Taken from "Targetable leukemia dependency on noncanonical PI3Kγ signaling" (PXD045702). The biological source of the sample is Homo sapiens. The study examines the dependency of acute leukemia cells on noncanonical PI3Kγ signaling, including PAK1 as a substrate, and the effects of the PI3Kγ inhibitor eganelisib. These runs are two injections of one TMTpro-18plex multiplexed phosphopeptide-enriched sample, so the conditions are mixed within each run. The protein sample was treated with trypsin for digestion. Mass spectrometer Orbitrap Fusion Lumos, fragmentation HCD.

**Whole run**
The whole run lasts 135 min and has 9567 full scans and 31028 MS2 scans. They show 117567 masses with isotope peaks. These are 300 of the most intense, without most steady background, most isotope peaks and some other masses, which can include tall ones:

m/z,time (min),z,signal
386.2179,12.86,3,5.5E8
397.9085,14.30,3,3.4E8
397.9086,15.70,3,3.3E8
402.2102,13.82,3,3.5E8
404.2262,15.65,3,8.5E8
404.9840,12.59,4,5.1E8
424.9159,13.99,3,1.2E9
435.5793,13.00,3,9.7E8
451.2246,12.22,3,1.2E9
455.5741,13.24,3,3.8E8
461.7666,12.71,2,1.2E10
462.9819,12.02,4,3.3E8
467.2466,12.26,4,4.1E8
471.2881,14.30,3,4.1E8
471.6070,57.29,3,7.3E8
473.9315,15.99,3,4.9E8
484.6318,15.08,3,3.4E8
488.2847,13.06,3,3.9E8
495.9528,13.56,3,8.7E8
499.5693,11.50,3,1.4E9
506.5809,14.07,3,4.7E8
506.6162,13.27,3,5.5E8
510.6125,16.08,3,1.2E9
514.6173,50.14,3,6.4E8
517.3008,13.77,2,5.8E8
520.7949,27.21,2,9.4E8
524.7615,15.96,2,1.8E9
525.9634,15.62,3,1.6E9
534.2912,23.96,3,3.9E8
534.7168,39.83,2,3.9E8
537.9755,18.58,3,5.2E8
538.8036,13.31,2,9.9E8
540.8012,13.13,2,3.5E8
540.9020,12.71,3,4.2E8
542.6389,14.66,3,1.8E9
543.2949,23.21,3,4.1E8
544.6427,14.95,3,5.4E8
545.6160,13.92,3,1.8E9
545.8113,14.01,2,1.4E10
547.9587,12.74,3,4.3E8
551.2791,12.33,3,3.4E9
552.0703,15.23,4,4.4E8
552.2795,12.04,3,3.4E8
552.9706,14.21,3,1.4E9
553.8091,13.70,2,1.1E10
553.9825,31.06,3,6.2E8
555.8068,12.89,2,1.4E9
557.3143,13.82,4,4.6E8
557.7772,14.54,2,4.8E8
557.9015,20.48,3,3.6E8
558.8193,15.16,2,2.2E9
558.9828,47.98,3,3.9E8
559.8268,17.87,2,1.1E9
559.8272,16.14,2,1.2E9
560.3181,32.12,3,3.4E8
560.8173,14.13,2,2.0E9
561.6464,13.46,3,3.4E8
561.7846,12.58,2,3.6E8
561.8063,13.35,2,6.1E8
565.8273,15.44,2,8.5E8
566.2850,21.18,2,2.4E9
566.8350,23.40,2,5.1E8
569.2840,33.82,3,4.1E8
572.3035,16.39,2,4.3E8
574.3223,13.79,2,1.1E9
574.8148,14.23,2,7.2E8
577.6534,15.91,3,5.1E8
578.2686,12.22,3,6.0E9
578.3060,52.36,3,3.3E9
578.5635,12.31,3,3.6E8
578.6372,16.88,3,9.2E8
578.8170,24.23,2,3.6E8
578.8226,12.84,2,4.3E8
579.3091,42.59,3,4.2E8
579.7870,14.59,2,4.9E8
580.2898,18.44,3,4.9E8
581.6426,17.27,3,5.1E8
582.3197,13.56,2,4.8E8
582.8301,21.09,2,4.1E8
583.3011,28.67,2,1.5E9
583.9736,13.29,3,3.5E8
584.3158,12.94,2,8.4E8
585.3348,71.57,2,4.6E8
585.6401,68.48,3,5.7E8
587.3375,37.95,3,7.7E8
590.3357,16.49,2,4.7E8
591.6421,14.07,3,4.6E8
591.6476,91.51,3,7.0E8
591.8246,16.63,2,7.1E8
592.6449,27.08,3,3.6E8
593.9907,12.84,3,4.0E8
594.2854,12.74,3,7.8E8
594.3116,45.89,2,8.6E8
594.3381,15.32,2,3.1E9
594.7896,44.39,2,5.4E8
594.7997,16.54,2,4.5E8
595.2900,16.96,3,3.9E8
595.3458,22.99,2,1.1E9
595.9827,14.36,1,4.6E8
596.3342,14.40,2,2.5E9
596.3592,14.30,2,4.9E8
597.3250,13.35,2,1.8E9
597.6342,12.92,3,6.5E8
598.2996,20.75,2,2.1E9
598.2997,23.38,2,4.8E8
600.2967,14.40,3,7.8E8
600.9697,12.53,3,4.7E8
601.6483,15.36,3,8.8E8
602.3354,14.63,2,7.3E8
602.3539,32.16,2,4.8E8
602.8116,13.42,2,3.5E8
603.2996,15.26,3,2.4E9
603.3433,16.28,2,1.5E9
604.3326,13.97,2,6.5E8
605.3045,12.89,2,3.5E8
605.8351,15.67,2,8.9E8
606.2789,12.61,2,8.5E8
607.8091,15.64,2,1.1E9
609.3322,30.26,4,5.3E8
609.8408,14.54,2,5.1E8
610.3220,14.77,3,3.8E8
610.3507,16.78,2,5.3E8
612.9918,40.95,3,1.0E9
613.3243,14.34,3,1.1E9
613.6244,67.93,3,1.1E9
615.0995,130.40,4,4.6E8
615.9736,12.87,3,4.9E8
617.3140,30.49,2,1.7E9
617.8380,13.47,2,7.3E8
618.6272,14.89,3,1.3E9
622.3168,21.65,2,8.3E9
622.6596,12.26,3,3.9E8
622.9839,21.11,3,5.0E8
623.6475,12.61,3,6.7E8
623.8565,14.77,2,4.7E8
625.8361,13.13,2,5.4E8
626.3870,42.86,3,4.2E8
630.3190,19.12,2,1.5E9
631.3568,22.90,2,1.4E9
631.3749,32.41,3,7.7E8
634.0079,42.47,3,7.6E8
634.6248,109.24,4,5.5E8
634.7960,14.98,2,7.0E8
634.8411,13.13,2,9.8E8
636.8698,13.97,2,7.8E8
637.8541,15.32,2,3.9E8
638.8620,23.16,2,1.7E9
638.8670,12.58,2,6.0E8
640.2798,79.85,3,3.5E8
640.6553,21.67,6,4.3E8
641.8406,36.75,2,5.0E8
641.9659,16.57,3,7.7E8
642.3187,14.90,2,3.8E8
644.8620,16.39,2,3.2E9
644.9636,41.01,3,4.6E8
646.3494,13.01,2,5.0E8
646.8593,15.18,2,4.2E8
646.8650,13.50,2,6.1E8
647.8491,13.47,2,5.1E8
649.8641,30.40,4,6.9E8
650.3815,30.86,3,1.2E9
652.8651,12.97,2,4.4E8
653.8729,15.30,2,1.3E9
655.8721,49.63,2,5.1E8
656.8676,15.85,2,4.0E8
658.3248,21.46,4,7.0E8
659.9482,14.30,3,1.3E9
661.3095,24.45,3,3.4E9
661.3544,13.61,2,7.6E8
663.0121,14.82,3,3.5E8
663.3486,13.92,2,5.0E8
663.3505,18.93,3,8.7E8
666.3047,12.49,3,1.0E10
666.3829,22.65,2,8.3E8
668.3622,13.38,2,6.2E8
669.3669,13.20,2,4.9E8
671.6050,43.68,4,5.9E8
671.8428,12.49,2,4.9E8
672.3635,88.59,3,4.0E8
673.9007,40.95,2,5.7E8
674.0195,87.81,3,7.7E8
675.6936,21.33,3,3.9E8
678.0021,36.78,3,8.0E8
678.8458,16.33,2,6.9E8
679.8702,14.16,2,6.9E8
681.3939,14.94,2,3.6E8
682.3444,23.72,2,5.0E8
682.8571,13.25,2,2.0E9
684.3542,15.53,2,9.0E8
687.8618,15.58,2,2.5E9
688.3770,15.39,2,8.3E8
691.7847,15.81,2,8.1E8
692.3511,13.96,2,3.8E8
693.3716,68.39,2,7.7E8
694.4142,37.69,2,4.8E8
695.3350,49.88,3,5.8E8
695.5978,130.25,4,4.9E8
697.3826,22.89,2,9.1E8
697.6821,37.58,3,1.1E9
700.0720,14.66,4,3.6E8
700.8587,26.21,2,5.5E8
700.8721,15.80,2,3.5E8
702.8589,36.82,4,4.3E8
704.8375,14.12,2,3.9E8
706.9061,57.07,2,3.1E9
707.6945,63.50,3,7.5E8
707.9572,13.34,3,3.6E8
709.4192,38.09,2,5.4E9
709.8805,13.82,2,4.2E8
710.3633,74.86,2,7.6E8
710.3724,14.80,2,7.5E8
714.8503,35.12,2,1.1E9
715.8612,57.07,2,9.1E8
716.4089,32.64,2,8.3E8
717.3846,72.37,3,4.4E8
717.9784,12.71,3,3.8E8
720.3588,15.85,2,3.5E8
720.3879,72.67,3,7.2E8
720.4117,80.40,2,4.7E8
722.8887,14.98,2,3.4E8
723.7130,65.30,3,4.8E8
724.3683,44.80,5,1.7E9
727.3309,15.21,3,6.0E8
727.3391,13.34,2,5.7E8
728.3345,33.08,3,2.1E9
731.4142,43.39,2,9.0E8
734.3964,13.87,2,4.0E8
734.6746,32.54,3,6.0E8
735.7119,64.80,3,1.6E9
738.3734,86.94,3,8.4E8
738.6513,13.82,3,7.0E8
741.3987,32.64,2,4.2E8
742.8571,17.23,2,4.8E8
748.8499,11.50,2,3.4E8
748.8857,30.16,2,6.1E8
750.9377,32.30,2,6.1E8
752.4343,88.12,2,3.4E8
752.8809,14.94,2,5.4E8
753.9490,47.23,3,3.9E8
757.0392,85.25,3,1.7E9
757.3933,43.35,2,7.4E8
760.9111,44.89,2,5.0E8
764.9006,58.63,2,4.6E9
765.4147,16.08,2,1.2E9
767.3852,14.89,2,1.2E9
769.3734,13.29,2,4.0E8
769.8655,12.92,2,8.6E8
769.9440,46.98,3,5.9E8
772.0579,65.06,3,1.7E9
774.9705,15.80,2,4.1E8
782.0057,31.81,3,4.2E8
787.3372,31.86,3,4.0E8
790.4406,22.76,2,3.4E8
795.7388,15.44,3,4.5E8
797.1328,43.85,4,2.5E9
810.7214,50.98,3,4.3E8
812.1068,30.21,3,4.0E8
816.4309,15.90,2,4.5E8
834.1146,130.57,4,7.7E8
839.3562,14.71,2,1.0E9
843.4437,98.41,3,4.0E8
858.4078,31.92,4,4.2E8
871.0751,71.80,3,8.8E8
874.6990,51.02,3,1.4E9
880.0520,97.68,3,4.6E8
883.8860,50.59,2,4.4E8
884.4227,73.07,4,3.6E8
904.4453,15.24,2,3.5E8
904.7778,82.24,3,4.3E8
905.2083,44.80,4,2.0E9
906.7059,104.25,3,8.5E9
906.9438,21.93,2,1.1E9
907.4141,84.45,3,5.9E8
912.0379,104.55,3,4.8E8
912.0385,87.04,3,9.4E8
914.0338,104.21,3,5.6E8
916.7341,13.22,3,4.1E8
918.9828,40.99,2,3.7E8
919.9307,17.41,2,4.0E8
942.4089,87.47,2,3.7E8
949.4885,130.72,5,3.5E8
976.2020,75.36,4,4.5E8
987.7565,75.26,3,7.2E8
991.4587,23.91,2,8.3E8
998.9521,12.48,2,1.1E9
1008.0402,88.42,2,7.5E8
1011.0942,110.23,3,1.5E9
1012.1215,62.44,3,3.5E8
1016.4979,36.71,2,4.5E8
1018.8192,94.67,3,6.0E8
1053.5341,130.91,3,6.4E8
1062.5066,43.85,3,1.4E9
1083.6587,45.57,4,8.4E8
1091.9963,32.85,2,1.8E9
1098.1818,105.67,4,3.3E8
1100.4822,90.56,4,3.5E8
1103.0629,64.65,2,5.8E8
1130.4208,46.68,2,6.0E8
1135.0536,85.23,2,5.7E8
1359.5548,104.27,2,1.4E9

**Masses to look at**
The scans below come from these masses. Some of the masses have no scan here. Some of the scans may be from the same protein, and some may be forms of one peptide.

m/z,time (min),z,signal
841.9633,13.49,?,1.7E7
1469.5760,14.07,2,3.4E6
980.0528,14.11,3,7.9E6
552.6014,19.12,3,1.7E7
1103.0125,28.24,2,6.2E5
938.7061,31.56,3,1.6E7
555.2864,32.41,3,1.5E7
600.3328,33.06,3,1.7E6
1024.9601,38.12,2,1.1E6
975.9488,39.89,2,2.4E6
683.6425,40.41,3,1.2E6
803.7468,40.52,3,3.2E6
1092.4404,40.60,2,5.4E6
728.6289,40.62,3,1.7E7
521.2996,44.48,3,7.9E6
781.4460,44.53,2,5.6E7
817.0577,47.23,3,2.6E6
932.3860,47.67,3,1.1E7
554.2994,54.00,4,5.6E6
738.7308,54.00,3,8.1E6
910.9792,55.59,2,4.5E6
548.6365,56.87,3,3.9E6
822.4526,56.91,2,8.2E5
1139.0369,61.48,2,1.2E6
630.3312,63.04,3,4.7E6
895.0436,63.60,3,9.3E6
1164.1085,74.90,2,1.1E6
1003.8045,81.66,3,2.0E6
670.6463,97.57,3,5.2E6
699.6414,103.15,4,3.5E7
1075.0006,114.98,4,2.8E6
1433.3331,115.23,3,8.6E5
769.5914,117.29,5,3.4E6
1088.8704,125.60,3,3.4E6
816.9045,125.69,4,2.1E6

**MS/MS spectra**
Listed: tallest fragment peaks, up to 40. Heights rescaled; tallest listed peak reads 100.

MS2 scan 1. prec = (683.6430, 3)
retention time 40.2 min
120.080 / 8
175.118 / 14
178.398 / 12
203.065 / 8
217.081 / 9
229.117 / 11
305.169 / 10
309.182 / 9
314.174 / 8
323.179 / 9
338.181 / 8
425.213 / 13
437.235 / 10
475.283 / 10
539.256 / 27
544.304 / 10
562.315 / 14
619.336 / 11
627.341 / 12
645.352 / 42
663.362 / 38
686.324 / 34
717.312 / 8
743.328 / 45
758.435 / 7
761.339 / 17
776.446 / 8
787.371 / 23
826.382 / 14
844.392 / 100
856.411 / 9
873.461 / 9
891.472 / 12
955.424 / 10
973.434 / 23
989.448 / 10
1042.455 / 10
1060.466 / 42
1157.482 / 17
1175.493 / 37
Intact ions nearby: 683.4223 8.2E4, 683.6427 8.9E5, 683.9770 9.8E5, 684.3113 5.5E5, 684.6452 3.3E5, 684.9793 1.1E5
Suggested sequence: (tmtpro)-TS(ph)STLDSEGTFNSYR
Assignment confidence: 70%
Competing matches: (tmtpro)-T(ph)SSTLDSEGTFNSYR, 20%; (tmtpro)-TSS(ph)TLDSEGTFNSYR, 5%
Annotation for the leading candidate: 120.080 (imm. F), 175.118 (y1), 203.065 (int(DS)), 217.081 (int(SE)), 229.117 (int(LD)), 338.181 (y2), 425.213 (y3), 475.283 (b2-H3PO4), 539.256 (y4), 562.315 (b3-H3PO4), 663.362 (b4-H3PO4), 686.324 (y5), 743.328 (b4-H2O), 761.339 (b4), 776.446 (b5-H3PO4), 787.371 (y6), 826.382 (y7-H2O), 844.392 (y7), 856.411 (b5-H2O), 891.472 (b6-H3PO4), 955.424 (y8-H2O), 973.434 (y8), 989.448 (b6), 1042.455 (y9-H2O), 1060.466 (y9), 1157.482 (y10-H2O), 1175.493 (y10)

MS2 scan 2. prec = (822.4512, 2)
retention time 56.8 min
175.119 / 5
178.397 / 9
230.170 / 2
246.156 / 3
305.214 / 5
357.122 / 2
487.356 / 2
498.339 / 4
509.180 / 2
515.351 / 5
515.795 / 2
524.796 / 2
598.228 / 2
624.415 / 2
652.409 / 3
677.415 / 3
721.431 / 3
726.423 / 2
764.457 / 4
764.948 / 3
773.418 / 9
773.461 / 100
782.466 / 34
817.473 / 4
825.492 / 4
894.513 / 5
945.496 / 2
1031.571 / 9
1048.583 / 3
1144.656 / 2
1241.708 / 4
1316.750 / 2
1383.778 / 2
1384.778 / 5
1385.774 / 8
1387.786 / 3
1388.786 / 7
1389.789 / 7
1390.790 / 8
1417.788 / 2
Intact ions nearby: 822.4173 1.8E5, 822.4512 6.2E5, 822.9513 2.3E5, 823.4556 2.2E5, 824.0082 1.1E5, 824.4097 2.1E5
Suggested sequence: (tmtpro)-PLHS(ph)VNNPILR
Assignment confidence: 99%
Annotation: 175.119 (y1), 305.214 (cleaved tag), 487.356 (a2), 498.339 (y4), 515.351 (b2), 524.796 (b7-H3PO4++), 624.415 (a3), 652.409 (b3), 721.431 (b4-H3PO4), 726.423 (y6), 773.461 (prec-H3PO4++), 825.492 (y7), 894.513 (y8-H3PO4), 1031.571 (y9-H3PO4), 1048.583 (b7-H3PO4), 1144.656 (y10-H3PO4)

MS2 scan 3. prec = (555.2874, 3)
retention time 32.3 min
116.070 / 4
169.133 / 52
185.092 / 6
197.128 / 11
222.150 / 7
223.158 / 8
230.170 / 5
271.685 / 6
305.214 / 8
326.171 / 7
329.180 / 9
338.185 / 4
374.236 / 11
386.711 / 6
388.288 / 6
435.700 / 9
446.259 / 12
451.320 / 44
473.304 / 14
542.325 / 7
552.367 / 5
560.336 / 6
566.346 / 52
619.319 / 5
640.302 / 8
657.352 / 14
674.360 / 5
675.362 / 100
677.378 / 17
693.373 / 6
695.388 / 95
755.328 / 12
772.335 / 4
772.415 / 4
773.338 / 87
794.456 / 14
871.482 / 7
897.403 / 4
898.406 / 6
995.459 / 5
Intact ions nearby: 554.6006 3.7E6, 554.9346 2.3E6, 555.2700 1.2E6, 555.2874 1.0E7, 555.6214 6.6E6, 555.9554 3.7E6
Suggested sequence: (tmtpro)-S(ph)VSDPVEDK(tmtpro)
Assignment confidence: 99%
Annotation: 169.133 (int(PV-CO)), 197.128 (int(PV)), 305.214 (cleaved tag), 326.171 (int(PVE)), 446.259 (y5++), 451.320 (y1), 473.304 (b2-H3PO4), 560.336 (b3-H3PO4), 566.346 (y2), 640.302 (b3-H2O), 675.362 (b4-H3PO4), 677.378 (y3-H2O), 695.388 (y3), 755.328 (b4-H2O), 772.415 (b5-H3PO4), 773.338 (b4), 794.456 (y4), 871.482 (b6-H3PO4)

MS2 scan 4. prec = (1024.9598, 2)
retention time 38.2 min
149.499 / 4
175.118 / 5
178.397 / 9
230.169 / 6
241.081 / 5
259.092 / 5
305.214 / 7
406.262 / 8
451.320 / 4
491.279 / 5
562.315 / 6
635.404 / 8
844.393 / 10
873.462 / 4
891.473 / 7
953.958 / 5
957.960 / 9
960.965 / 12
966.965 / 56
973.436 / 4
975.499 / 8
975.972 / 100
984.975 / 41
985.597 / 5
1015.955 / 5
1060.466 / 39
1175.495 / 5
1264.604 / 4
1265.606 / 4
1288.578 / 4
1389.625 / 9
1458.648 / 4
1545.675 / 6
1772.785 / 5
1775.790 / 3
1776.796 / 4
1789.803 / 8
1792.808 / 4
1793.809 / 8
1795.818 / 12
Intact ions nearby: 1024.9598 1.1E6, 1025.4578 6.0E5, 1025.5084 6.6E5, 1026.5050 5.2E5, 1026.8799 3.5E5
Suggested sequence: (tmtpro)-TSS(ph)TLDSEGTFNSYR
Assignment confidence: 75%
Competing matches: (tmtpro)-TS(ph)STLDSEGTFNSYR, 20%
Annotation for the leading candidate: 175.118 (y1), 305.214 (cleaved tag), 406.262 (b1), 562.315 (b3-H3PO4), 844.393 (y7), 891.473 (b6-H3PO4), 973.436 (y8), 975.972 (prec-H3PO4++), 1015.955 (prec-H2O++), 1060.466 (y9), 1175.495 (y10), 1265.606 (b10-H3PO4), 1288.578 (y11), 1389.625 (y12), 1458.648 (y13-H3PO4), 1545.675 (y14-H3PO4)

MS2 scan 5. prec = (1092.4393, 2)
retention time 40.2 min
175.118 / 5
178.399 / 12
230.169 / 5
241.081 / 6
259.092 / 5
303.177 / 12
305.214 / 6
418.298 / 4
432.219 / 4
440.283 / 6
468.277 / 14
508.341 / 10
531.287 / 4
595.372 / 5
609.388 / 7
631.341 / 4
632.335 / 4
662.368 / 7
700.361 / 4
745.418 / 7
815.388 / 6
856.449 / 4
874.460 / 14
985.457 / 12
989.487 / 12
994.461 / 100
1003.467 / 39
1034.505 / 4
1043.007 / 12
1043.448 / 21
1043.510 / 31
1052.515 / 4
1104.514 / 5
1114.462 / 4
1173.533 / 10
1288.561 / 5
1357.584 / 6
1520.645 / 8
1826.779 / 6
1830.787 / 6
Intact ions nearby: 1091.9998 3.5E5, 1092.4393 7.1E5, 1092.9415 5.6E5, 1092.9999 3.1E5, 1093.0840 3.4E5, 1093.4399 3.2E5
Suggested sequence: (tmtpro)-YYS(ph)DS(ph)DDELTVEQR
Assignment confidence: 99%
Annotation: 175.118 (y1), 303.177 (y2), 305.214 (cleaved tag), 432.219 (y3), 440.283 (a1), 468.277 (b1), 531.287 (y4), 631.341 (b2), 632.335 (y5), 700.361 (b3-H3PO4), 745.418 (y6), 815.388 (b4-H3PO4), 856.449 (y7-H2O), 874.460 (y7), 989.487 (y8), 1043.448 (prec-H3PO4++), 1104.514 (y9), 1173.533 (y10-H3PO4), 1288.561 (y11-H3PO4)

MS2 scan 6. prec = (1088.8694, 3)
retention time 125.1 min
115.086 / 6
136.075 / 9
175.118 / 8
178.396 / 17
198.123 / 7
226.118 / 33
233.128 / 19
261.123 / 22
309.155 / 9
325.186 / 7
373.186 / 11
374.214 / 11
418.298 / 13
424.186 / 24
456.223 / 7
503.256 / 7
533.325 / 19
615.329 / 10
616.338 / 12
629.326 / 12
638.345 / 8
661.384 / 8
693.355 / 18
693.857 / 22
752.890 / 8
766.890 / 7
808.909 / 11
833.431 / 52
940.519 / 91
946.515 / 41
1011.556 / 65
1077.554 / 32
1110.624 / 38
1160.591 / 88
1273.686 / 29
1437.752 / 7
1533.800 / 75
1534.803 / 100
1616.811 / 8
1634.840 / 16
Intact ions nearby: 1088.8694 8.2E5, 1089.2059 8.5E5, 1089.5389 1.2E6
Suggested sequence: (tmtpro)-IDQGDLMT(ph)PQFTPYYVAPQVLEAQR
Assignment confidence: 99%
Annotation: 136.075 (imm. Y), 175.118 (y1), 198.123 (int(PQ-CO)), 226.118 (int(PQ)), 233.128 (int(PY-CO)), 261.123 (int(PY)), 325.186 (int(PQV)), 373.186 (int(PQF)), 374.214 (y3), 418.298 (b1), 424.186 (int(PYY)), 503.256 (y4), 533.325 (b2), 616.338 (y5), 638.345 (int(PQVLEA)), 661.384 (b3), 833.431 (b5), 940.519 (y8), 946.515 (b6), 1011.556 (y9), 1077.554 (b7), 1110.624 (y10), 1160.591 (b8-H3PO4), 1273.686 (y11), 1533.800 (y13), 1534.803 (y13 M+1), 1634.840 (y14)

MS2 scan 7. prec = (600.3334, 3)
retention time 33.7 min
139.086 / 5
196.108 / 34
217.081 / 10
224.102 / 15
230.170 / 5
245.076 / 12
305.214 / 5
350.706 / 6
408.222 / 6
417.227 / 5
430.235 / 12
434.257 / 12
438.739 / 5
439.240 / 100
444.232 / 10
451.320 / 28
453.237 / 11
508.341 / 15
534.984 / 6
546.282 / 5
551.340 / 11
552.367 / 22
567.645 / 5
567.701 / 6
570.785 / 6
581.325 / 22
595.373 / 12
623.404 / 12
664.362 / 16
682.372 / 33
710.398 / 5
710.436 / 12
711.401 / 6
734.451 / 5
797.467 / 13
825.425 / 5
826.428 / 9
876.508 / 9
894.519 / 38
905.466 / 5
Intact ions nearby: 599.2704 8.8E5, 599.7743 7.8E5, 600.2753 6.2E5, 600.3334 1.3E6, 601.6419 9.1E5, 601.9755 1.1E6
Suggested sequence: not identified

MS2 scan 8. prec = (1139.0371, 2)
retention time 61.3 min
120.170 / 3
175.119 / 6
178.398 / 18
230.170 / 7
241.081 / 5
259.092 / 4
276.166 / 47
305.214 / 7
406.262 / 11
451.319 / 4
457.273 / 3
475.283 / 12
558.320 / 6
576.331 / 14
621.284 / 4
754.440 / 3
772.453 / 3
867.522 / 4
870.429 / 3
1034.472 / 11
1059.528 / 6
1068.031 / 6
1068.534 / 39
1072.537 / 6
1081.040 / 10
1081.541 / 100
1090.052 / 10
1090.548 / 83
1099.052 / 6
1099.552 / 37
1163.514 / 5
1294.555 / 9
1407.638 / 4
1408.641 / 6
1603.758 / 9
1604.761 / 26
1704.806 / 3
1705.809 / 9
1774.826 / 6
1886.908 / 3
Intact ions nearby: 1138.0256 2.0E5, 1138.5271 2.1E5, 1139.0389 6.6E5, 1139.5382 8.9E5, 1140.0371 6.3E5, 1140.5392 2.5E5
Suggested sequence: (tmtpro)-TS(ph)TPVIMEGVQEETDTR
Assignment confidence: 90%
Competing matches: (tmtpro)-TST(ph)PVIMEGVQEETDTR, 5%
Annotation for the leading candidate: 175.119 (y1), 276.166 (y2), 305.214 (cleaved tag), 406.262 (b1), 475.283 (b2-H3PO4), 576.331 (b3-H3PO4), 621.284 (y5), 772.453 (b5-H3PO4), 870.429 (b5), 1034.472 (y9), 1090.052 (prec-H3PO4++), 1163.514 (y10), 1294.555 (y11), 1407.638 (y12), 1603.758 (y14), 1704.806 (y15)

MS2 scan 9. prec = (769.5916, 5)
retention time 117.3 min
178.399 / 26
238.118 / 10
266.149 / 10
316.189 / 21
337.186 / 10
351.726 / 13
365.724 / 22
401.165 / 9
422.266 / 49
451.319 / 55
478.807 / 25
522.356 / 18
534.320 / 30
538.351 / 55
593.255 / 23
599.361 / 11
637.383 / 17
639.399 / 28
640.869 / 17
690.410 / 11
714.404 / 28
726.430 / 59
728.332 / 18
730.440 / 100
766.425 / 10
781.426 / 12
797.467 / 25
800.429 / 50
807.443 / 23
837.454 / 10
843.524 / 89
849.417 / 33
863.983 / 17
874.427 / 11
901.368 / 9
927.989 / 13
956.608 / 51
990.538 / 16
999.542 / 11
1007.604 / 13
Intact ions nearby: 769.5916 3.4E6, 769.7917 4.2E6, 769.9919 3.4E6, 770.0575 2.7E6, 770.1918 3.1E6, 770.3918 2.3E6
Suggested sequence: (tmtpro)-ATGPVLISTADFEGPMPSAPPEAES(ph)PLASTSK(tmtpro)
Assignment confidence: 90%
Annotation: 266.149 (int(APP)), 451.319 (y1), 534.320 (b3), 538.351 (y2), 639.399 (y3), 726.430 (y4), 730.440 (b5), 797.467 (y5), 800.429 (y13-H3PO4++), 843.524 (b6), 849.417 (y13++), 927.989 (y16-H3PO4++), 956.608 (b7), 1007.604 (y7)

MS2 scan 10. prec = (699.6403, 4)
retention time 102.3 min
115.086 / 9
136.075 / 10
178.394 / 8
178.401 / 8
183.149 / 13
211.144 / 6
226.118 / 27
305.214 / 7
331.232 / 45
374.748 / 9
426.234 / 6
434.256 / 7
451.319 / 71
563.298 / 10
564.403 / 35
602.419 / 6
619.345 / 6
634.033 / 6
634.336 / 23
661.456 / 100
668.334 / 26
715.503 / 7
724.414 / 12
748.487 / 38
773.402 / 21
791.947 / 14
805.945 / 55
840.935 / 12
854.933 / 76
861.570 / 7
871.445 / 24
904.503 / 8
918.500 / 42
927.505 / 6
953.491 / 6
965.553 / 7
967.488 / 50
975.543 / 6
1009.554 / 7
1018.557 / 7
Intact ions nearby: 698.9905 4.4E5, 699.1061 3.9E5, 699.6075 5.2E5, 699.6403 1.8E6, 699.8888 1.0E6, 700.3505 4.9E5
Suggested sequence: (tmtpro)-EEAPAS(ph)PLRPLYPQISPLK(tmtpro) with an M+1 precursor
Assignment confidence: 90%
Annotation: 136.075 (imm. Y), 183.149 (int(PL-CO)), 211.144 (int(PL)), 226.118 (int(PQ)), 305.214 (cleaved tag), 331.232 (y3++), 374.748 (y4++), 426.234 (int(PQIS)), 434.256 (b1), 451.319 (y1), 563.298 (b2), 564.403 (y2), 619.345 (b9-H3PO4++), 634.336 (b3), 661.456 (y3), 668.334 (b9++), 724.414 (b11-H3PO4++), 748.487 (y4), 773.402 (b11++), 805.945 (b12-H3PO4++), 854.933 (b12++), 861.570 (y5), 871.445 (b6-H3PO4), 918.500 (b14-H3PO4++), 967.488 (b14++), 1018.557 (b16-H3PO4++)

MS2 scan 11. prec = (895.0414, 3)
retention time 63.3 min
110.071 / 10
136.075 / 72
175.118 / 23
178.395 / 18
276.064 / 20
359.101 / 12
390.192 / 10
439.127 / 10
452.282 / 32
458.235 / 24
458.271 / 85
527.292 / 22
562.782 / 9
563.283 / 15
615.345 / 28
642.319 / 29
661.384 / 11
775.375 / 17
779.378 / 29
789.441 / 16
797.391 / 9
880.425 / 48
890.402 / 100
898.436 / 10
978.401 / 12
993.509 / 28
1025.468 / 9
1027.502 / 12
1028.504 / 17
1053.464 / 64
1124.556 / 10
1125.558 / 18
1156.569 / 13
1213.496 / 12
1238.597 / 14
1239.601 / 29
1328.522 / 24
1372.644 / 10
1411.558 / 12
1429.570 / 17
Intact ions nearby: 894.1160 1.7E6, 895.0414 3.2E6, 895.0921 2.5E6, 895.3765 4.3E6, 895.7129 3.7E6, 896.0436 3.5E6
Suggested sequence: (tmtpro)-FYC(cam)DYC(cam)DTYLTHDS(ph)PSVR
Assignment confidence: 99%
Annotation: 110.071 (imm. H), 136.075 (imm. Y), 175.118 (y1), 276.064 (int(C(cam)D)), 390.192 (y7-H3PO4++), 439.127 (int(YC(cam)D)), 452.282 (b1), 458.271 (y4), 527.292 (y5-H3PO4), 615.345 (b2), 642.319 (y6-H3PO4), 775.375 (b3), 779.378 (y7-H3PO4), 880.425 (y8-H3PO4), 890.402 (b4), 978.401 (y8), 993.509 (y9-H3PO4), 1025.468 (a5), 1053.464 (b5), 1156.569 (y10-H3PO4), 1213.496 (b6), 1328.522 (b7), 1372.644 (y12-H3PO4), 1411.558 (b8-H2O), 1429.570 (b8)

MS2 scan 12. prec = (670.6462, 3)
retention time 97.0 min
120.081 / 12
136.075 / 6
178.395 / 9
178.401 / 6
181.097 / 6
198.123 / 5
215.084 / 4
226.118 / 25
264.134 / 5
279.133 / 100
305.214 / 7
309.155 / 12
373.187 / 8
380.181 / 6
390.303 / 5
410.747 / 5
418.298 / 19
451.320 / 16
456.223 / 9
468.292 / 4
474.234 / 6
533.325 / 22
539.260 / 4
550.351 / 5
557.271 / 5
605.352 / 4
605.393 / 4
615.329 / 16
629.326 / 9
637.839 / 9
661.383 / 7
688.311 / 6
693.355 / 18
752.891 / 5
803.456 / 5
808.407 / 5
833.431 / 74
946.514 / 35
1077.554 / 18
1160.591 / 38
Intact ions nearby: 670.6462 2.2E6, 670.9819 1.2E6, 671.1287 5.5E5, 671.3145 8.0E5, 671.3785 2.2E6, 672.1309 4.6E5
Compared with scan 6, the neutral mass is about 1254.67 Da lighter. The peaks in common include that scan's b1, b2, b3, b5, b6 and b7. Shifted by that mass: that scan's y13 to 279.133 (y2 here), y14 to 380.181 (y3 here).
Suggested sequence: (tmtpro)-IDQGDLMT(ph)PQFTPY
Assignment confidence: 99%
Annotation: 120.081 (imm. F), 136.075 (imm. Y), 198.123 (int(PQ-CO)), 226.118 (int(PQ)), 279.133 (y2), 305.214 (cleaved tag), 373.187 (int(PQF)), 380.181 (y3), 390.303 (a1), 418.298 (b1), 474.234 (int(PQFT)), 533.325 (b2), 661.383 (b3), 833.431 (b5), 946.514 (b6), 1077.554 (b7), 1160.591 (b8-H3PO4)

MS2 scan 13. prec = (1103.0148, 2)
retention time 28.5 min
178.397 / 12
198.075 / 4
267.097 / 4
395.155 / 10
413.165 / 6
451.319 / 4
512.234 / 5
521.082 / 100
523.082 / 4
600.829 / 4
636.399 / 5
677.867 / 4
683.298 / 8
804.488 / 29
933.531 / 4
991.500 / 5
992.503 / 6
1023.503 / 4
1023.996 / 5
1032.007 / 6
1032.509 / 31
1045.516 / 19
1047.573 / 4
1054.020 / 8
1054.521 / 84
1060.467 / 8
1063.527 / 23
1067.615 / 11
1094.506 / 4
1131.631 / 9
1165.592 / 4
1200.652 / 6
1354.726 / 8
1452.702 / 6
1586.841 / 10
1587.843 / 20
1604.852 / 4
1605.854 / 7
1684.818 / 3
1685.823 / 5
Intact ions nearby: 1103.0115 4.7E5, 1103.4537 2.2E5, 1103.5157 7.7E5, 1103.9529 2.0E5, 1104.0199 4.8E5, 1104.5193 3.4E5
Suggested sequence: (tmtpro)-RTSS(ph)TLDSEGTFNSYR
Assignment confidence: 20%
Competing matches: (tmtpro)-RTS(ph)STLDSEGTFNSYR, 20%; (tmtpro)-RTSST(ph)LDSEGTFNSYR, 10%; (tmtpro)-RT(ph)SSTLDSEGTFNSYR, 10%
Annotation for the leading candidate: 1047.573 (b7-H3PO4), 1054.020 (prec-H3PO4++), 1060.467 (y9), 1094.506 (prec-NH3++)

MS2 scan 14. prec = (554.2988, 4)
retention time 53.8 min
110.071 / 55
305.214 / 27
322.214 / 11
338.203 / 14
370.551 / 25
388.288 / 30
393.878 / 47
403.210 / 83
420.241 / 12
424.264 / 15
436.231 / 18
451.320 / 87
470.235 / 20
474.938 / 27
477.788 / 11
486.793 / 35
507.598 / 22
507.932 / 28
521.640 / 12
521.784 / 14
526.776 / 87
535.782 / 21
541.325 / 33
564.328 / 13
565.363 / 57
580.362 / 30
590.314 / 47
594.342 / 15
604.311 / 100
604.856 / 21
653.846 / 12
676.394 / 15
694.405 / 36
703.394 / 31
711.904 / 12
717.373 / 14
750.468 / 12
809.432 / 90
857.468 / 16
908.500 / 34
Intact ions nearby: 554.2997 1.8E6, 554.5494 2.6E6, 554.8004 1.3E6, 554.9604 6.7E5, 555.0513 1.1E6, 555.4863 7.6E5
Suggested sequence: (tmtpro)-RLS(ph)ESLHVVDENK(tmtpro)
Assignment confidence: 85%
Competing matches: (tmtpro)-RLSES(ph)LHVVDENK(tmtpro), 15%
Annotation for the leading candidate: 110.071 (imm. H), 305.214 (cleaved tag), 322.214 (b3-H3PO4++), 403.210 (b7+++), 436.231 (b8+++), 451.320 (y1), 470.235 (b5-H2O++), 486.793 (b6-H3PO4++), 507.598 (b10+++), 507.932 (b10+++ M+1), 526.776 (b6-H2O++), 535.782 (b6++), 565.363 (y2), 604.311 (b7++), 604.856 (b8-H3PO4++), 653.846 (b8++), 676.394 (y3-H2O), 694.405 (y3), 711.904 (b10-H3PO4++), 809.432 (y4), 908.500 (y5)

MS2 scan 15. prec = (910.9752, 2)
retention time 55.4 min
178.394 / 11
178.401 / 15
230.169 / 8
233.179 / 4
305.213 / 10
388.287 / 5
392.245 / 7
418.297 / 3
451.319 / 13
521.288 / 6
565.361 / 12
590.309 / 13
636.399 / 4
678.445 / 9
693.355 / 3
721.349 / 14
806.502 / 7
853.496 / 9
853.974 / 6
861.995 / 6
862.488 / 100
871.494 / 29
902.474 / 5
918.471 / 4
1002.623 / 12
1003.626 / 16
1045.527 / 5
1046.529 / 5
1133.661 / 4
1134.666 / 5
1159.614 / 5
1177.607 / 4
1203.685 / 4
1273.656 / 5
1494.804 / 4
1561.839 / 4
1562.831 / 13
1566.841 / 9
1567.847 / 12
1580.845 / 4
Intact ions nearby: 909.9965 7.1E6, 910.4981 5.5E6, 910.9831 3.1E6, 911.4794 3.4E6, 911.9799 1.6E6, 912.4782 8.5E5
Suggested sequence: (tmtpro)-SES(ph)MPVQLNK(tmtpro)
Assignment confidence: 99%
Annotation: 305.213 (cleaved tag), 392.245 (b1), 451.319 (y1), 521.288 (b2), 565.361 (y2), 590.309 (b3-H3PO4), 678.445 (y3), 721.349 (b4-H3PO4), 806.502 (y4), 861.995 (prec-H3PO4++), 1002.623 (y6), 1045.527 (b7-H3PO4), 1046.529 (b7-H3PO4 M+1), 1133.661 (y7)

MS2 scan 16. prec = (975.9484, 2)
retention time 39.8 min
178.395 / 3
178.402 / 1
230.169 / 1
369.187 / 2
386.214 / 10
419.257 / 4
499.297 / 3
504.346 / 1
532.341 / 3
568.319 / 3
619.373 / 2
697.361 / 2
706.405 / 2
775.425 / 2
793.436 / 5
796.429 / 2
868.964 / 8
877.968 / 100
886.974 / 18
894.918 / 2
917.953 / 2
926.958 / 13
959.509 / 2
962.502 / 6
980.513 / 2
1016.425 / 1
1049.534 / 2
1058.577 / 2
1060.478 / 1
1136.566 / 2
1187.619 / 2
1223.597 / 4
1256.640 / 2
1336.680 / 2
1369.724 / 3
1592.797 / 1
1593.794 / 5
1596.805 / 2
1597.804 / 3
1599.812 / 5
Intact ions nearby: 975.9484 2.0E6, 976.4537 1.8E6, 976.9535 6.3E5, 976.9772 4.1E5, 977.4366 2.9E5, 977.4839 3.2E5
Suggested sequence: (tmtpro)-NISSSPS(ph)VES(ph)LPGGR
Assignment confidence: 50%
Competing matches: (tmtpro)-NISSS(ph)PSVES(ph)LPGGR, 45%
Annotation for the leading candidate: 369.187 (y4-NH3), 386.214 (y4), 419.257 (b1), 499.297 (y5), 504.346 (a2), 532.341 (b2), 568.319 (y6-H3PO4), 619.373 (b3), 697.361 (y7-H3PO4), 706.405 (b4), 775.425 (b5-H2O), 793.436 (b5), 796.429 (y8-H3PO4), 926.958 (prec-H3PO4++), 959.509 (b7-H3PO4), 1058.577 (b8-H3PO4), 1060.478 (y10-H3PO4), 1187.619 (b9-H3PO4)

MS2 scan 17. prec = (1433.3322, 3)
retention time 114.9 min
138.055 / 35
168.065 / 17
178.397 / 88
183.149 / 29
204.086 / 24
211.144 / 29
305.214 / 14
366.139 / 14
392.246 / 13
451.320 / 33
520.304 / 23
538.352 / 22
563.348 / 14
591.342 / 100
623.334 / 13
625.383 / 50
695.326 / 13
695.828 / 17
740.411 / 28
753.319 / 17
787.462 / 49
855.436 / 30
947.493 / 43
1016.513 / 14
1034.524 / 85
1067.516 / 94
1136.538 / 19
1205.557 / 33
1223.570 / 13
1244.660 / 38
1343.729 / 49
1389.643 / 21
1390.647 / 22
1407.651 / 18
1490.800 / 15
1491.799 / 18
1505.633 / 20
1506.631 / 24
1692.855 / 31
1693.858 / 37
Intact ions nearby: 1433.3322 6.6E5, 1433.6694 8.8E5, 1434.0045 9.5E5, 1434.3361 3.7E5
Suggested sequence: (tmtpro)-SQAPVC(cam)SPLVFSDPLMGPASASSSNPSSS(ph)PDDDSSK(tmtpro) with an M+1 precursor
Assignment confidence: 90%
Competing matches: (tmtpro)-SQAPVC(cam)SPLVFSDPLMGPASASSSN(deam)PSSS(ph)PDDDSSK(tmtpro), 5%
Annotation for the leading candidate: 183.149 (int(PL-CO)), 211.144 (int(PL)), 305.214 (cleaved tag), 392.246 (b1), 451.320 (y1), 520.304 (b2), 538.352 (y2), 563.348 (a3), 591.342 (b3), 625.383 (y3), 740.411 (y4), 753.319 (y11++), 787.462 (b5), 855.436 (y5), 947.493 (b6), 1016.513 (b7-H2O), 1034.524 (b7), 1067.516 (y7), 1136.538 (y8-H3PO4), 1205.557 (y22-H3PO4++), 1223.570 (y9-H3PO4), 1244.660 (b9), 1343.729 (b10), 1407.651 (y11-H3PO4), 1490.800 (b11), 1491.799 (b11 M+1), 1505.633 (y11), 1506.631 (y11 M+1), 1692.855 (b13), 1693.858 (b13 M+1)

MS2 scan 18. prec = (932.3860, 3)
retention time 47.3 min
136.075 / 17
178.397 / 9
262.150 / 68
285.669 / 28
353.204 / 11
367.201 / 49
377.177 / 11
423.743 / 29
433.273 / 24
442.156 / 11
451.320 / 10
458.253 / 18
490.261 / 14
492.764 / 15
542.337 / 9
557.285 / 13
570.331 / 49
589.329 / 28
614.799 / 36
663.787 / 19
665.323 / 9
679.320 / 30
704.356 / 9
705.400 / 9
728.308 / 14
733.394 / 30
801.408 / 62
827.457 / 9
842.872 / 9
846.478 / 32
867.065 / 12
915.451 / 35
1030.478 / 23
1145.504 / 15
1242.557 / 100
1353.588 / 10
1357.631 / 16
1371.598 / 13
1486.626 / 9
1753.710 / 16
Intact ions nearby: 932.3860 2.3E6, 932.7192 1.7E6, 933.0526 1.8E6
Suggested sequence: (tmtpro)-QHYLS(ph)S(ph)EDEPDDNPDVLDSR
Assignment confidence: 99%
Annotation: 136.075 (imm. Y), 262.150 (y2), 285.669 (b2++), 367.201 (b3++), 377.177 (y3), 423.743 (b4++), 433.273 (b1), 442.156 (int(PDDN)), 458.253 (b5-H3PO4++), 490.261 (y4), 542.337 (a2), 570.331 (b2), 589.329 (y5), 663.787 (b8-H3PO4++), 704.356 (y6), 705.400 (a3), 728.308 (b9-H3PO4++), 733.394 (b3), 801.408 (y7), 846.478 (b4), 915.451 (y8), 1030.478 (y9), 1145.504 (y10), 1242.557 (y11), 1353.588 (y12-H2O), 1371.598 (y12), 1486.626 (y13)

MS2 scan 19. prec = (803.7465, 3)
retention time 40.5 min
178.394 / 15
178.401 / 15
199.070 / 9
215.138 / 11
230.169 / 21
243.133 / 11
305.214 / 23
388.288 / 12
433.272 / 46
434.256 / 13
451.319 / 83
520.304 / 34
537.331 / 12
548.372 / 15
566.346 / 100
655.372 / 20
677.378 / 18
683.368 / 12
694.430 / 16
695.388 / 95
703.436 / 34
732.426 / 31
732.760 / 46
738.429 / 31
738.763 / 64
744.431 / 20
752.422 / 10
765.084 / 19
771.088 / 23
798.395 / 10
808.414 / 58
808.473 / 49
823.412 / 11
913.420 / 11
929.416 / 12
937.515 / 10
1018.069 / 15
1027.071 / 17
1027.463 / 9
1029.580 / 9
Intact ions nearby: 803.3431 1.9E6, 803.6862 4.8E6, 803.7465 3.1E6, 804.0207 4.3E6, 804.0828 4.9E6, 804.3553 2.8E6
Suggested sequence: (tmtpro)-EFTGS(ph)PPSS(ph)ATK(tmtpro)K(tmtpro)
Assignment confidence: 35%
Competing matches: (tmtpro)-EFTGS(ph)PPS(ph)SATK(tmtpro)K(tmtpro), 25%; (tmtpro)-EFT(ph)GSPPSS(ph)ATK(tmtpro)K(tmtpro), 10%; (tmtpro)-EFTGS(ph)PPSSAT(ph)K(tmtpro)K(tmtpro), 10%
Annotation for the leading candidate: 305.214 (cleaved tag), 434.256 (b1), 451.319 (y1), 655.372 (y6++), 695.388 (y7-NH3++), 703.436 (y8-H3PO4++), 752.422 (y8++), 771.088 (prec-H3PO4+++), 808.414 (b5-H3PO4)

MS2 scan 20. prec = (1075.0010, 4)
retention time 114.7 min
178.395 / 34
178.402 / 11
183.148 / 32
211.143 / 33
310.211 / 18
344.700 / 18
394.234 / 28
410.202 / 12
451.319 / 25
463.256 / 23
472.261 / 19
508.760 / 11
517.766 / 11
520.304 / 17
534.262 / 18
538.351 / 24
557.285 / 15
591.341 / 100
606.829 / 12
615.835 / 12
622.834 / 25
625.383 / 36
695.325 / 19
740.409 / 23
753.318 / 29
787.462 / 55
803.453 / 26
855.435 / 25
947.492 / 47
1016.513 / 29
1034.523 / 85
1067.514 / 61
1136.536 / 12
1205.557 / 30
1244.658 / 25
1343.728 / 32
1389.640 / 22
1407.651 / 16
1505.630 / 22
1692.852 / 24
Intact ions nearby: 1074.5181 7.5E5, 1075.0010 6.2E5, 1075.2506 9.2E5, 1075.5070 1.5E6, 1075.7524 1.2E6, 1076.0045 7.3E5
Suggested sequence: (tmtpro)-SQAPVC(cam)SPLVFSDPLMGPASASSSNPSSS(ph)PDDDSSK(tmtpro)
Assignment confidence: 80%
Annotation: 183.148 (int(PL-CO)), 211.143 (int(PL)), 310.211 (int(PLV)), 451.319 (y1), 520.304 (b2), 534.262 (y7++), 538.351 (y2), 591.341 (b3), 625.383 (y3), 740.409 (y4), 753.318 (y11++), 787.462 (b5), 855.435 (y5), 947.492 (b6), 1016.513 (b7-H2O), 1034.523 (b7), 1067.514 (y7), 1136.536 (y8-H3PO4), 1205.557 (y22-H3PO4++), 1244.658 (b9), 1343.728 (b10), 1407.651 (y11-H3PO4), 1505.630 (y11), 1692.852 (b13)

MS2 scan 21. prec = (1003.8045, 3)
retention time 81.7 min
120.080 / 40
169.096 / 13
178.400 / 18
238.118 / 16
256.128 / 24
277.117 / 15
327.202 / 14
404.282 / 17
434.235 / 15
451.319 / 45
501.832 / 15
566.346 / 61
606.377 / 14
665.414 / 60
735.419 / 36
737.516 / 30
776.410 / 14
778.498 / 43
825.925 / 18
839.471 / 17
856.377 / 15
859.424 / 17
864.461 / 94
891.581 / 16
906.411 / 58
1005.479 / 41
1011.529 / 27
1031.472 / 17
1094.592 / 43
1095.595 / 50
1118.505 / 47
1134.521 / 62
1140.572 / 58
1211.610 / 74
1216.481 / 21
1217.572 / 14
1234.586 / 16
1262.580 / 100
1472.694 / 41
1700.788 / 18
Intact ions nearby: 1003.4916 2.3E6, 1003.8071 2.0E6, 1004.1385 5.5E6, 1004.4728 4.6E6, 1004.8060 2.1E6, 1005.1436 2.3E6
Suggested sequence: (tmtpro)-VTTEEFEAPMPSAVSGDDS(ph)QLTASR
Assignment confidence: 85%
Annotation: 120.080 (imm. F), 169.096 (int(AP)), 238.118 (int(PSA-H2O)), 256.128 (int(PSA)), 277.117 (int(EF)), 404.282 (b1), 434.235 (y4), 606.377 (b3), 735.419 (b4), 859.424 (y8-H3PO4), 864.461 (b5), 1011.529 (b6), 1031.472 (y10-H3PO4), 1118.505 (y11-H3PO4), 1140.572 (b7), 1211.610 (b8), 1216.481 (y11), 1217.572 (y12-H3PO4), 1472.694 (y15-H3PO4), 1700.788 (y17-H3PO4)

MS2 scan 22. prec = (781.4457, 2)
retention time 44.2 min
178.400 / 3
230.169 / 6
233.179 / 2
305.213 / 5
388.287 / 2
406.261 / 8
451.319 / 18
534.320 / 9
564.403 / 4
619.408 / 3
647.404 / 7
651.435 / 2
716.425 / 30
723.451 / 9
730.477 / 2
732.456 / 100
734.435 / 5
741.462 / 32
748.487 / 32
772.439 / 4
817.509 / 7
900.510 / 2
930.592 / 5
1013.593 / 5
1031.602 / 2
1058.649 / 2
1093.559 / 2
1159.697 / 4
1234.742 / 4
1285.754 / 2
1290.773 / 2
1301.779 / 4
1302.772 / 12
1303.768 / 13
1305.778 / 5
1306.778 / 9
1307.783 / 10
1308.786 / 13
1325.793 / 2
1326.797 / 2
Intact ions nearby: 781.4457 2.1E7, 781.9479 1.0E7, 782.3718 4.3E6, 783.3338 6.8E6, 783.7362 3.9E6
Suggested sequence: (tmtpro)-TQLS(ph)PSIK(tmtpro)
Assignment confidence: 99%
Annotation: 305.213 (cleaved tag), 406.261 (b1), 451.319 (y1), 534.320 (b2), 564.403 (y2), 619.408 (a3), 647.404 (b3), 651.435 (y3), 716.425 (b4-H3PO4), 730.477 (y4-H2O), 732.456 (prec-H3PO4++), 748.487 (y4), 772.439 (prec-H2O++), 817.509 (y5-H3PO4), 900.510 (b6-H3PO4), 930.592 (y6-H3PO4), 1013.593 (b7-H3PO4), 1058.649 (y7-H3PO4), 1093.559 (b7-H2O)

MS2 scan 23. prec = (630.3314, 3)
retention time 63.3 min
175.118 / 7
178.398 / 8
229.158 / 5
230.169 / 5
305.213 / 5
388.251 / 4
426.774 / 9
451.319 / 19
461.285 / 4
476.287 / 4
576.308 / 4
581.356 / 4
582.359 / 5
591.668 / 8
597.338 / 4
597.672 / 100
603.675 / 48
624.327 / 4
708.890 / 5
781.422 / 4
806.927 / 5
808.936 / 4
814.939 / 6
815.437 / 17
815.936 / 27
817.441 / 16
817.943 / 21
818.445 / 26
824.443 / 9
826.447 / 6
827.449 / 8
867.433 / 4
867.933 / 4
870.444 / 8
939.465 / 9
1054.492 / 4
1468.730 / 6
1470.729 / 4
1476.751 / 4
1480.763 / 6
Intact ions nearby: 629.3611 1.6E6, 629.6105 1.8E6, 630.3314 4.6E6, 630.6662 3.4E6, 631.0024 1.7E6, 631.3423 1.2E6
Suggested sequence: (tmtpro)-K(tmtpro)DS(ph)FFSNISR
Assignment confidence: 99%
Annotation: 175.118 (y1), 305.213 (cleaved tag), 426.774 (b2++), 461.285 (b3-H3PO4++), 576.308 (y5), 597.672 (prec-H3PO4+++), 624.327 (prec-H2O+++), 708.890 (b7-H3PO4++), 808.936 (b9-H3PO4++), 870.444 (y7), 939.465 (y8-H3PO4), 1054.492 (y9-H3PO4)

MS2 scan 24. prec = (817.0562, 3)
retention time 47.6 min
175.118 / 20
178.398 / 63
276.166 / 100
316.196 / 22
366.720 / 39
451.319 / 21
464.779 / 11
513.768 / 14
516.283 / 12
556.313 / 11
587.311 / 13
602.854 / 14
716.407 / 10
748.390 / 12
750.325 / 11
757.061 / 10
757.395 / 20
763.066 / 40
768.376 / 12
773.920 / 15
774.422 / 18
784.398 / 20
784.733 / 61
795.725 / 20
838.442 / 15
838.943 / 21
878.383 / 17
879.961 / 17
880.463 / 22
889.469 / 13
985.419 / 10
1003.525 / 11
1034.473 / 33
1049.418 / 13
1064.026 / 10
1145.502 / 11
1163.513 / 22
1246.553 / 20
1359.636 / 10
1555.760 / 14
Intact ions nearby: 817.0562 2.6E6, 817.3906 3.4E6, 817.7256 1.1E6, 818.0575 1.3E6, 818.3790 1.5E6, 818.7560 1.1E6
Against scan 8, the neutral mass is about 172.09 Da heavier. The peaks in common include that scan's y1, y2, y9 and y10.
Suggested sequence: (tmtpro)-RTS(ph)TPVIM(ox)EGVQEETDTR
Assignment confidence: 70%
Competing matches: (tmtpro)-RTST(ph)PVIM(ox)EGVQEETDTR, 20%; (tmtpro)-RT(ph)STPVIM(ox)EGVQEETDTR, 10%
Annotation for the leading candidate: 175.118 (y1), 276.166 (y2), 316.196 (b3-H3PO4++), 366.720 (b4-H3PO4++), 464.779 (b6-H3PO4++), 513.768 (b6++), 750.325 (y6), 784.398 (prec-H3PO4+++), 795.725 (prec-CH4SO+++), 878.383 (y7), 1034.473 (y9), 1145.502 (y10-H2O), 1163.513 (y10), 1246.553 (y11-CH4SO), 1359.636 (y12-CH4SO), 1555.760 (y14-CH4SO)

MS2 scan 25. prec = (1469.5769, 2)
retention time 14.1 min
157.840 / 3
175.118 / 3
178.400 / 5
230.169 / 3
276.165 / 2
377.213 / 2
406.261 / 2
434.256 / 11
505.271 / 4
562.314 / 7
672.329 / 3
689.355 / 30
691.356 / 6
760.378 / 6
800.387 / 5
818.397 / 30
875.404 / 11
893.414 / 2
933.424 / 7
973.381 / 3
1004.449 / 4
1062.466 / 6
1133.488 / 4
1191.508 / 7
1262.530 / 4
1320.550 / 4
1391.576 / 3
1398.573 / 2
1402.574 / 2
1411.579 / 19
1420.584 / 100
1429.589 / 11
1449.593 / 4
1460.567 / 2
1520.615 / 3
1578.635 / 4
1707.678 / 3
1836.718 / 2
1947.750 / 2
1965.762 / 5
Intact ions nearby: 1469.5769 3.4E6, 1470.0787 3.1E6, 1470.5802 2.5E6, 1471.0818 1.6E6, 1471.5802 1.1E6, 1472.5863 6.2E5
Suggested sequence: (tmtpro)-EQES(ph)DEEEEEEEEDEPSGATTR
Assignment confidence: 99%
Annotation: 175.118 (y1), 276.165 (y2), 377.213 (y3), 406.261 (a1), 434.256 (b1), 505.271 (y5), 562.314 (b2), 672.329 (y7-NH3), 689.355 (y7), 691.356 (b3), 760.378 (b4-H3PO4), 800.387 (y8-H2O), 818.397 (y8), 875.404 (b5-H3PO4), 933.424 (y9), 973.381 (b5), 1004.449 (b6-H3PO4), 1062.466 (y10), 1133.488 (b7-H3PO4), 1191.508 (y11), 1262.530 (b8-H3PO4), 1320.550 (y12), 1391.576 (b9-H3PO4), 1420.584 (prec-H3PO4++), 1449.593 (y13), 1460.567 (prec-H2O++), 1520.615 (b10-H3PO4), 1578.635 (y14), 1707.678 (y15), 1836.718 (y16), 1947.750 (y17-H2O), 1965.762 (y17)

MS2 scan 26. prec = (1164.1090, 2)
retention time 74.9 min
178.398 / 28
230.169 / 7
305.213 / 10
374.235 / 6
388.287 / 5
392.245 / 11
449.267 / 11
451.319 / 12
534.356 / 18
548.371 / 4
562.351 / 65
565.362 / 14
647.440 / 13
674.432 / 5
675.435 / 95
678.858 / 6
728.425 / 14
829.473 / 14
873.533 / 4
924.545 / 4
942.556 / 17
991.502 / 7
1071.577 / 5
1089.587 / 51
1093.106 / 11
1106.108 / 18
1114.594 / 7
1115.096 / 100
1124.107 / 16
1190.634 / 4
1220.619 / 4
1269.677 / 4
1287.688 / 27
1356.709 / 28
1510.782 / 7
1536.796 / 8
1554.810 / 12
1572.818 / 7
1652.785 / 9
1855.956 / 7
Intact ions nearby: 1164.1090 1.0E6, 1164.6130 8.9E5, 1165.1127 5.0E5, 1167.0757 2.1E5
Suggested sequence: (tmtpro)-SGIIPTS(ph)PTPYTYNK(tmtpro)
Assignment confidence: 99%
Annotation: 305.213 (cleaved tag), 392.245 (b1), 449.267 (b2), 451.319 (y1), 534.356 (a3), 562.351 (b3), 565.362 (y2), 647.440 (a4), 675.435 (b4), 678.858 (y9-H3PO4++), 728.425 (y3), 829.473 (y4), 873.533 (b6), 942.556 (b7-H3PO4), 1071.577 (y6-H2O), 1089.587 (y6), 1190.634 (y7), 1220.619 (b9-H2O), 1269.677 (y8-H2O), 1287.688 (y8), 1356.709 (y9-H3PO4), 1554.810 (y11-H3PO4), 1652.785 (y11)

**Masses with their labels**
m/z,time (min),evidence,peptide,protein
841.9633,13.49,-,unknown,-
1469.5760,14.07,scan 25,(tmtpro)-EQES(ph)DEEEEEEEEDEPSGATTR,BOD1L1
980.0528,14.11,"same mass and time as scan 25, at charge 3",(tmtpro)-EQES(ph)DEEEEEEEEDEPSGATTR,BOD1L1
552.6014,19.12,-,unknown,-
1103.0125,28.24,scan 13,(tmtpro)-RTSS(ph)TLDSEGTFNSYR (only a guess),"TBC1D5, if the peptide is right"
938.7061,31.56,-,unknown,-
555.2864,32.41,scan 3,(tmtpro)-S(ph)VSDPVEDK(tmtpro),BOD1L1
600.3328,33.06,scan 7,unknown,-
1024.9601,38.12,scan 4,(tmtpro)-TSS(ph)TLDSEGTFNSYR (site uncertain),TBC1D5
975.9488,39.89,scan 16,(tmtpro)-NISSSPS(ph)VES(ph)LPGGR (site uncertain),TBC1D5
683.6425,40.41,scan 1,(tmtpro)-TS(ph)STLDSEGTFNSYR (site uncertain),TBC1D5
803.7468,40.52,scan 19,(tmtpro)-EFTGS(ph)PPSS(ph)ATK(tmtpro)K(tmtpro) (only a guess),"TBC1D5, if the peptide is right"
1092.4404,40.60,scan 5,(tmtpro)-YYS(ph)DS(ph)DDELTVEQR,BOD1L1
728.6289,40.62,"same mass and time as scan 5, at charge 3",(tmtpro)-YYS(ph)DS(ph)DDELTVEQR,BOD1L1
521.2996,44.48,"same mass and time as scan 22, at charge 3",(tmtpro)-TQLS(ph)PSIK(tmtpro),BOD1L1
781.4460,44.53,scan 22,(tmtpro)-TQLS(ph)PSIK(tmtpro),BOD1L1
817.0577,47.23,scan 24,(tmtpro)-RTS(ph)TPVIM(ox)EGVQEETDTR (site uncertain),BOD1L1
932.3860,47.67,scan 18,(tmtpro)-QHYLS(ph)S(ph)EDEPDDNPDVLDSR,BOD1L1
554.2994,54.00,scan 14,(tmtpro)-RLS(ph)ESLHVVDENK(tmtpro) (site uncertain),BOD1L1
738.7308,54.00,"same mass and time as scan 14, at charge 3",(tmtpro)-RLS(ph)ESLHVVDENK(tmtpro) (site uncertain),BOD1L1
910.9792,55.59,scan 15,(tmtpro)-SES(ph)MPVQLNK(tmtpro),TBC1D5
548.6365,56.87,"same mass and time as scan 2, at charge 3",(tmtpro)-PLHS(ph)VNNPILR,MAPKAPK5
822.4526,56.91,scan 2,(tmtpro)-PLHS(ph)VNNPILR,MAPKAPK5
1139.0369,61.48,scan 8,(tmtpro)-TS(ph)TPVIMEGVQEETDTR (site uncertain),BOD1L1
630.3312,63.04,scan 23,(tmtpro)-K(tmtpro)DS(ph)FFSNISR,TBC1D5
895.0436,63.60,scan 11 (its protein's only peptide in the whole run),(tmtpro)-FYC(cam)DYC(cam)DTYLTHDS(ph)PSVR,SNRPC (rests on one peptide)
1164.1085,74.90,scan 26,(tmtpro)-SGIIPTS(ph)PTPYTYNK(tmtpro),MAPKAPK5
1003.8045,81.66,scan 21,(tmtpro)-VTTEEFEAPMPSAVSGDDS(ph)QLTASR,BOD1L1
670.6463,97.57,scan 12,(tmtpro)-IDQGDLMT(ph)PQFTPY,MAPKAPK5
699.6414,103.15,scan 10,(tmtpro)-EEAPAS(ph)PLRPLYPQISPLK(tmtpro) with an M+1 precursor,FOXK1
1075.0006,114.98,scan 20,(tmtpro)-SQAPVC(cam)SPLVFSDPLMGPASASSSNPSSS(ph)PDDDSSK(tmtpro) (uncertain),"TBC1D5, if the peptide is right"
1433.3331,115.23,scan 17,(tmtpro)-SQAPVC(cam)SPLVFSDPLMGPASASSSNPSSS(ph)PDDDSSK(tmtpro) with an M+1 precursor,TBC1D5
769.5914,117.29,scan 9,(tmtpro)-ATGPVLISTADFEGPMPSAPPEAES(ph)PLASTSK(tmtpro),BOD1L1
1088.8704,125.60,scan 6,(tmtpro)-IDQGDLMT(ph)PQFTPYYVAPQVLEAQR,MAPKAPK5
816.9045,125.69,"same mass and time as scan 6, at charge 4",(tmtpro)-IDQGDLMT(ph)PQFTPYYVAPQVLEAQR,MAPKAPK5

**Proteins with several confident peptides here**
- Scans 1, 4, 15, 16, 17 and 23: 5 peptides of TBC1 domain family member 5 (TBC1D5, Q92609). These scans cover residues 42-56, 520-529, 535-549, 562-571 and 748-783 of its 795 residues. Scans 13, 19 and 20 may belong here too.
- Scans 2, 6, 12 and 26: 4 peptides of MAP kinase-activated protein kinase 5 (MAPKAPK5, Q8IW41). These scans cover residues 175-199, 206-220 and 351-361 of its 473 residues.
- Scans 3, 5, 8, 9, 14, 18, 21, 22, 24 and 25: 10 peptides of Biorientation of chromosomes in cell division protein 1-like 1 (BOD1L1, Q8NFC6). These scans cover residues 480-493, 633-645, 657-674, 2110-2134, 2179-2210, 2775-2794, 2973-2981, 2983-3004 and 3016-3023 of its 3051 residues.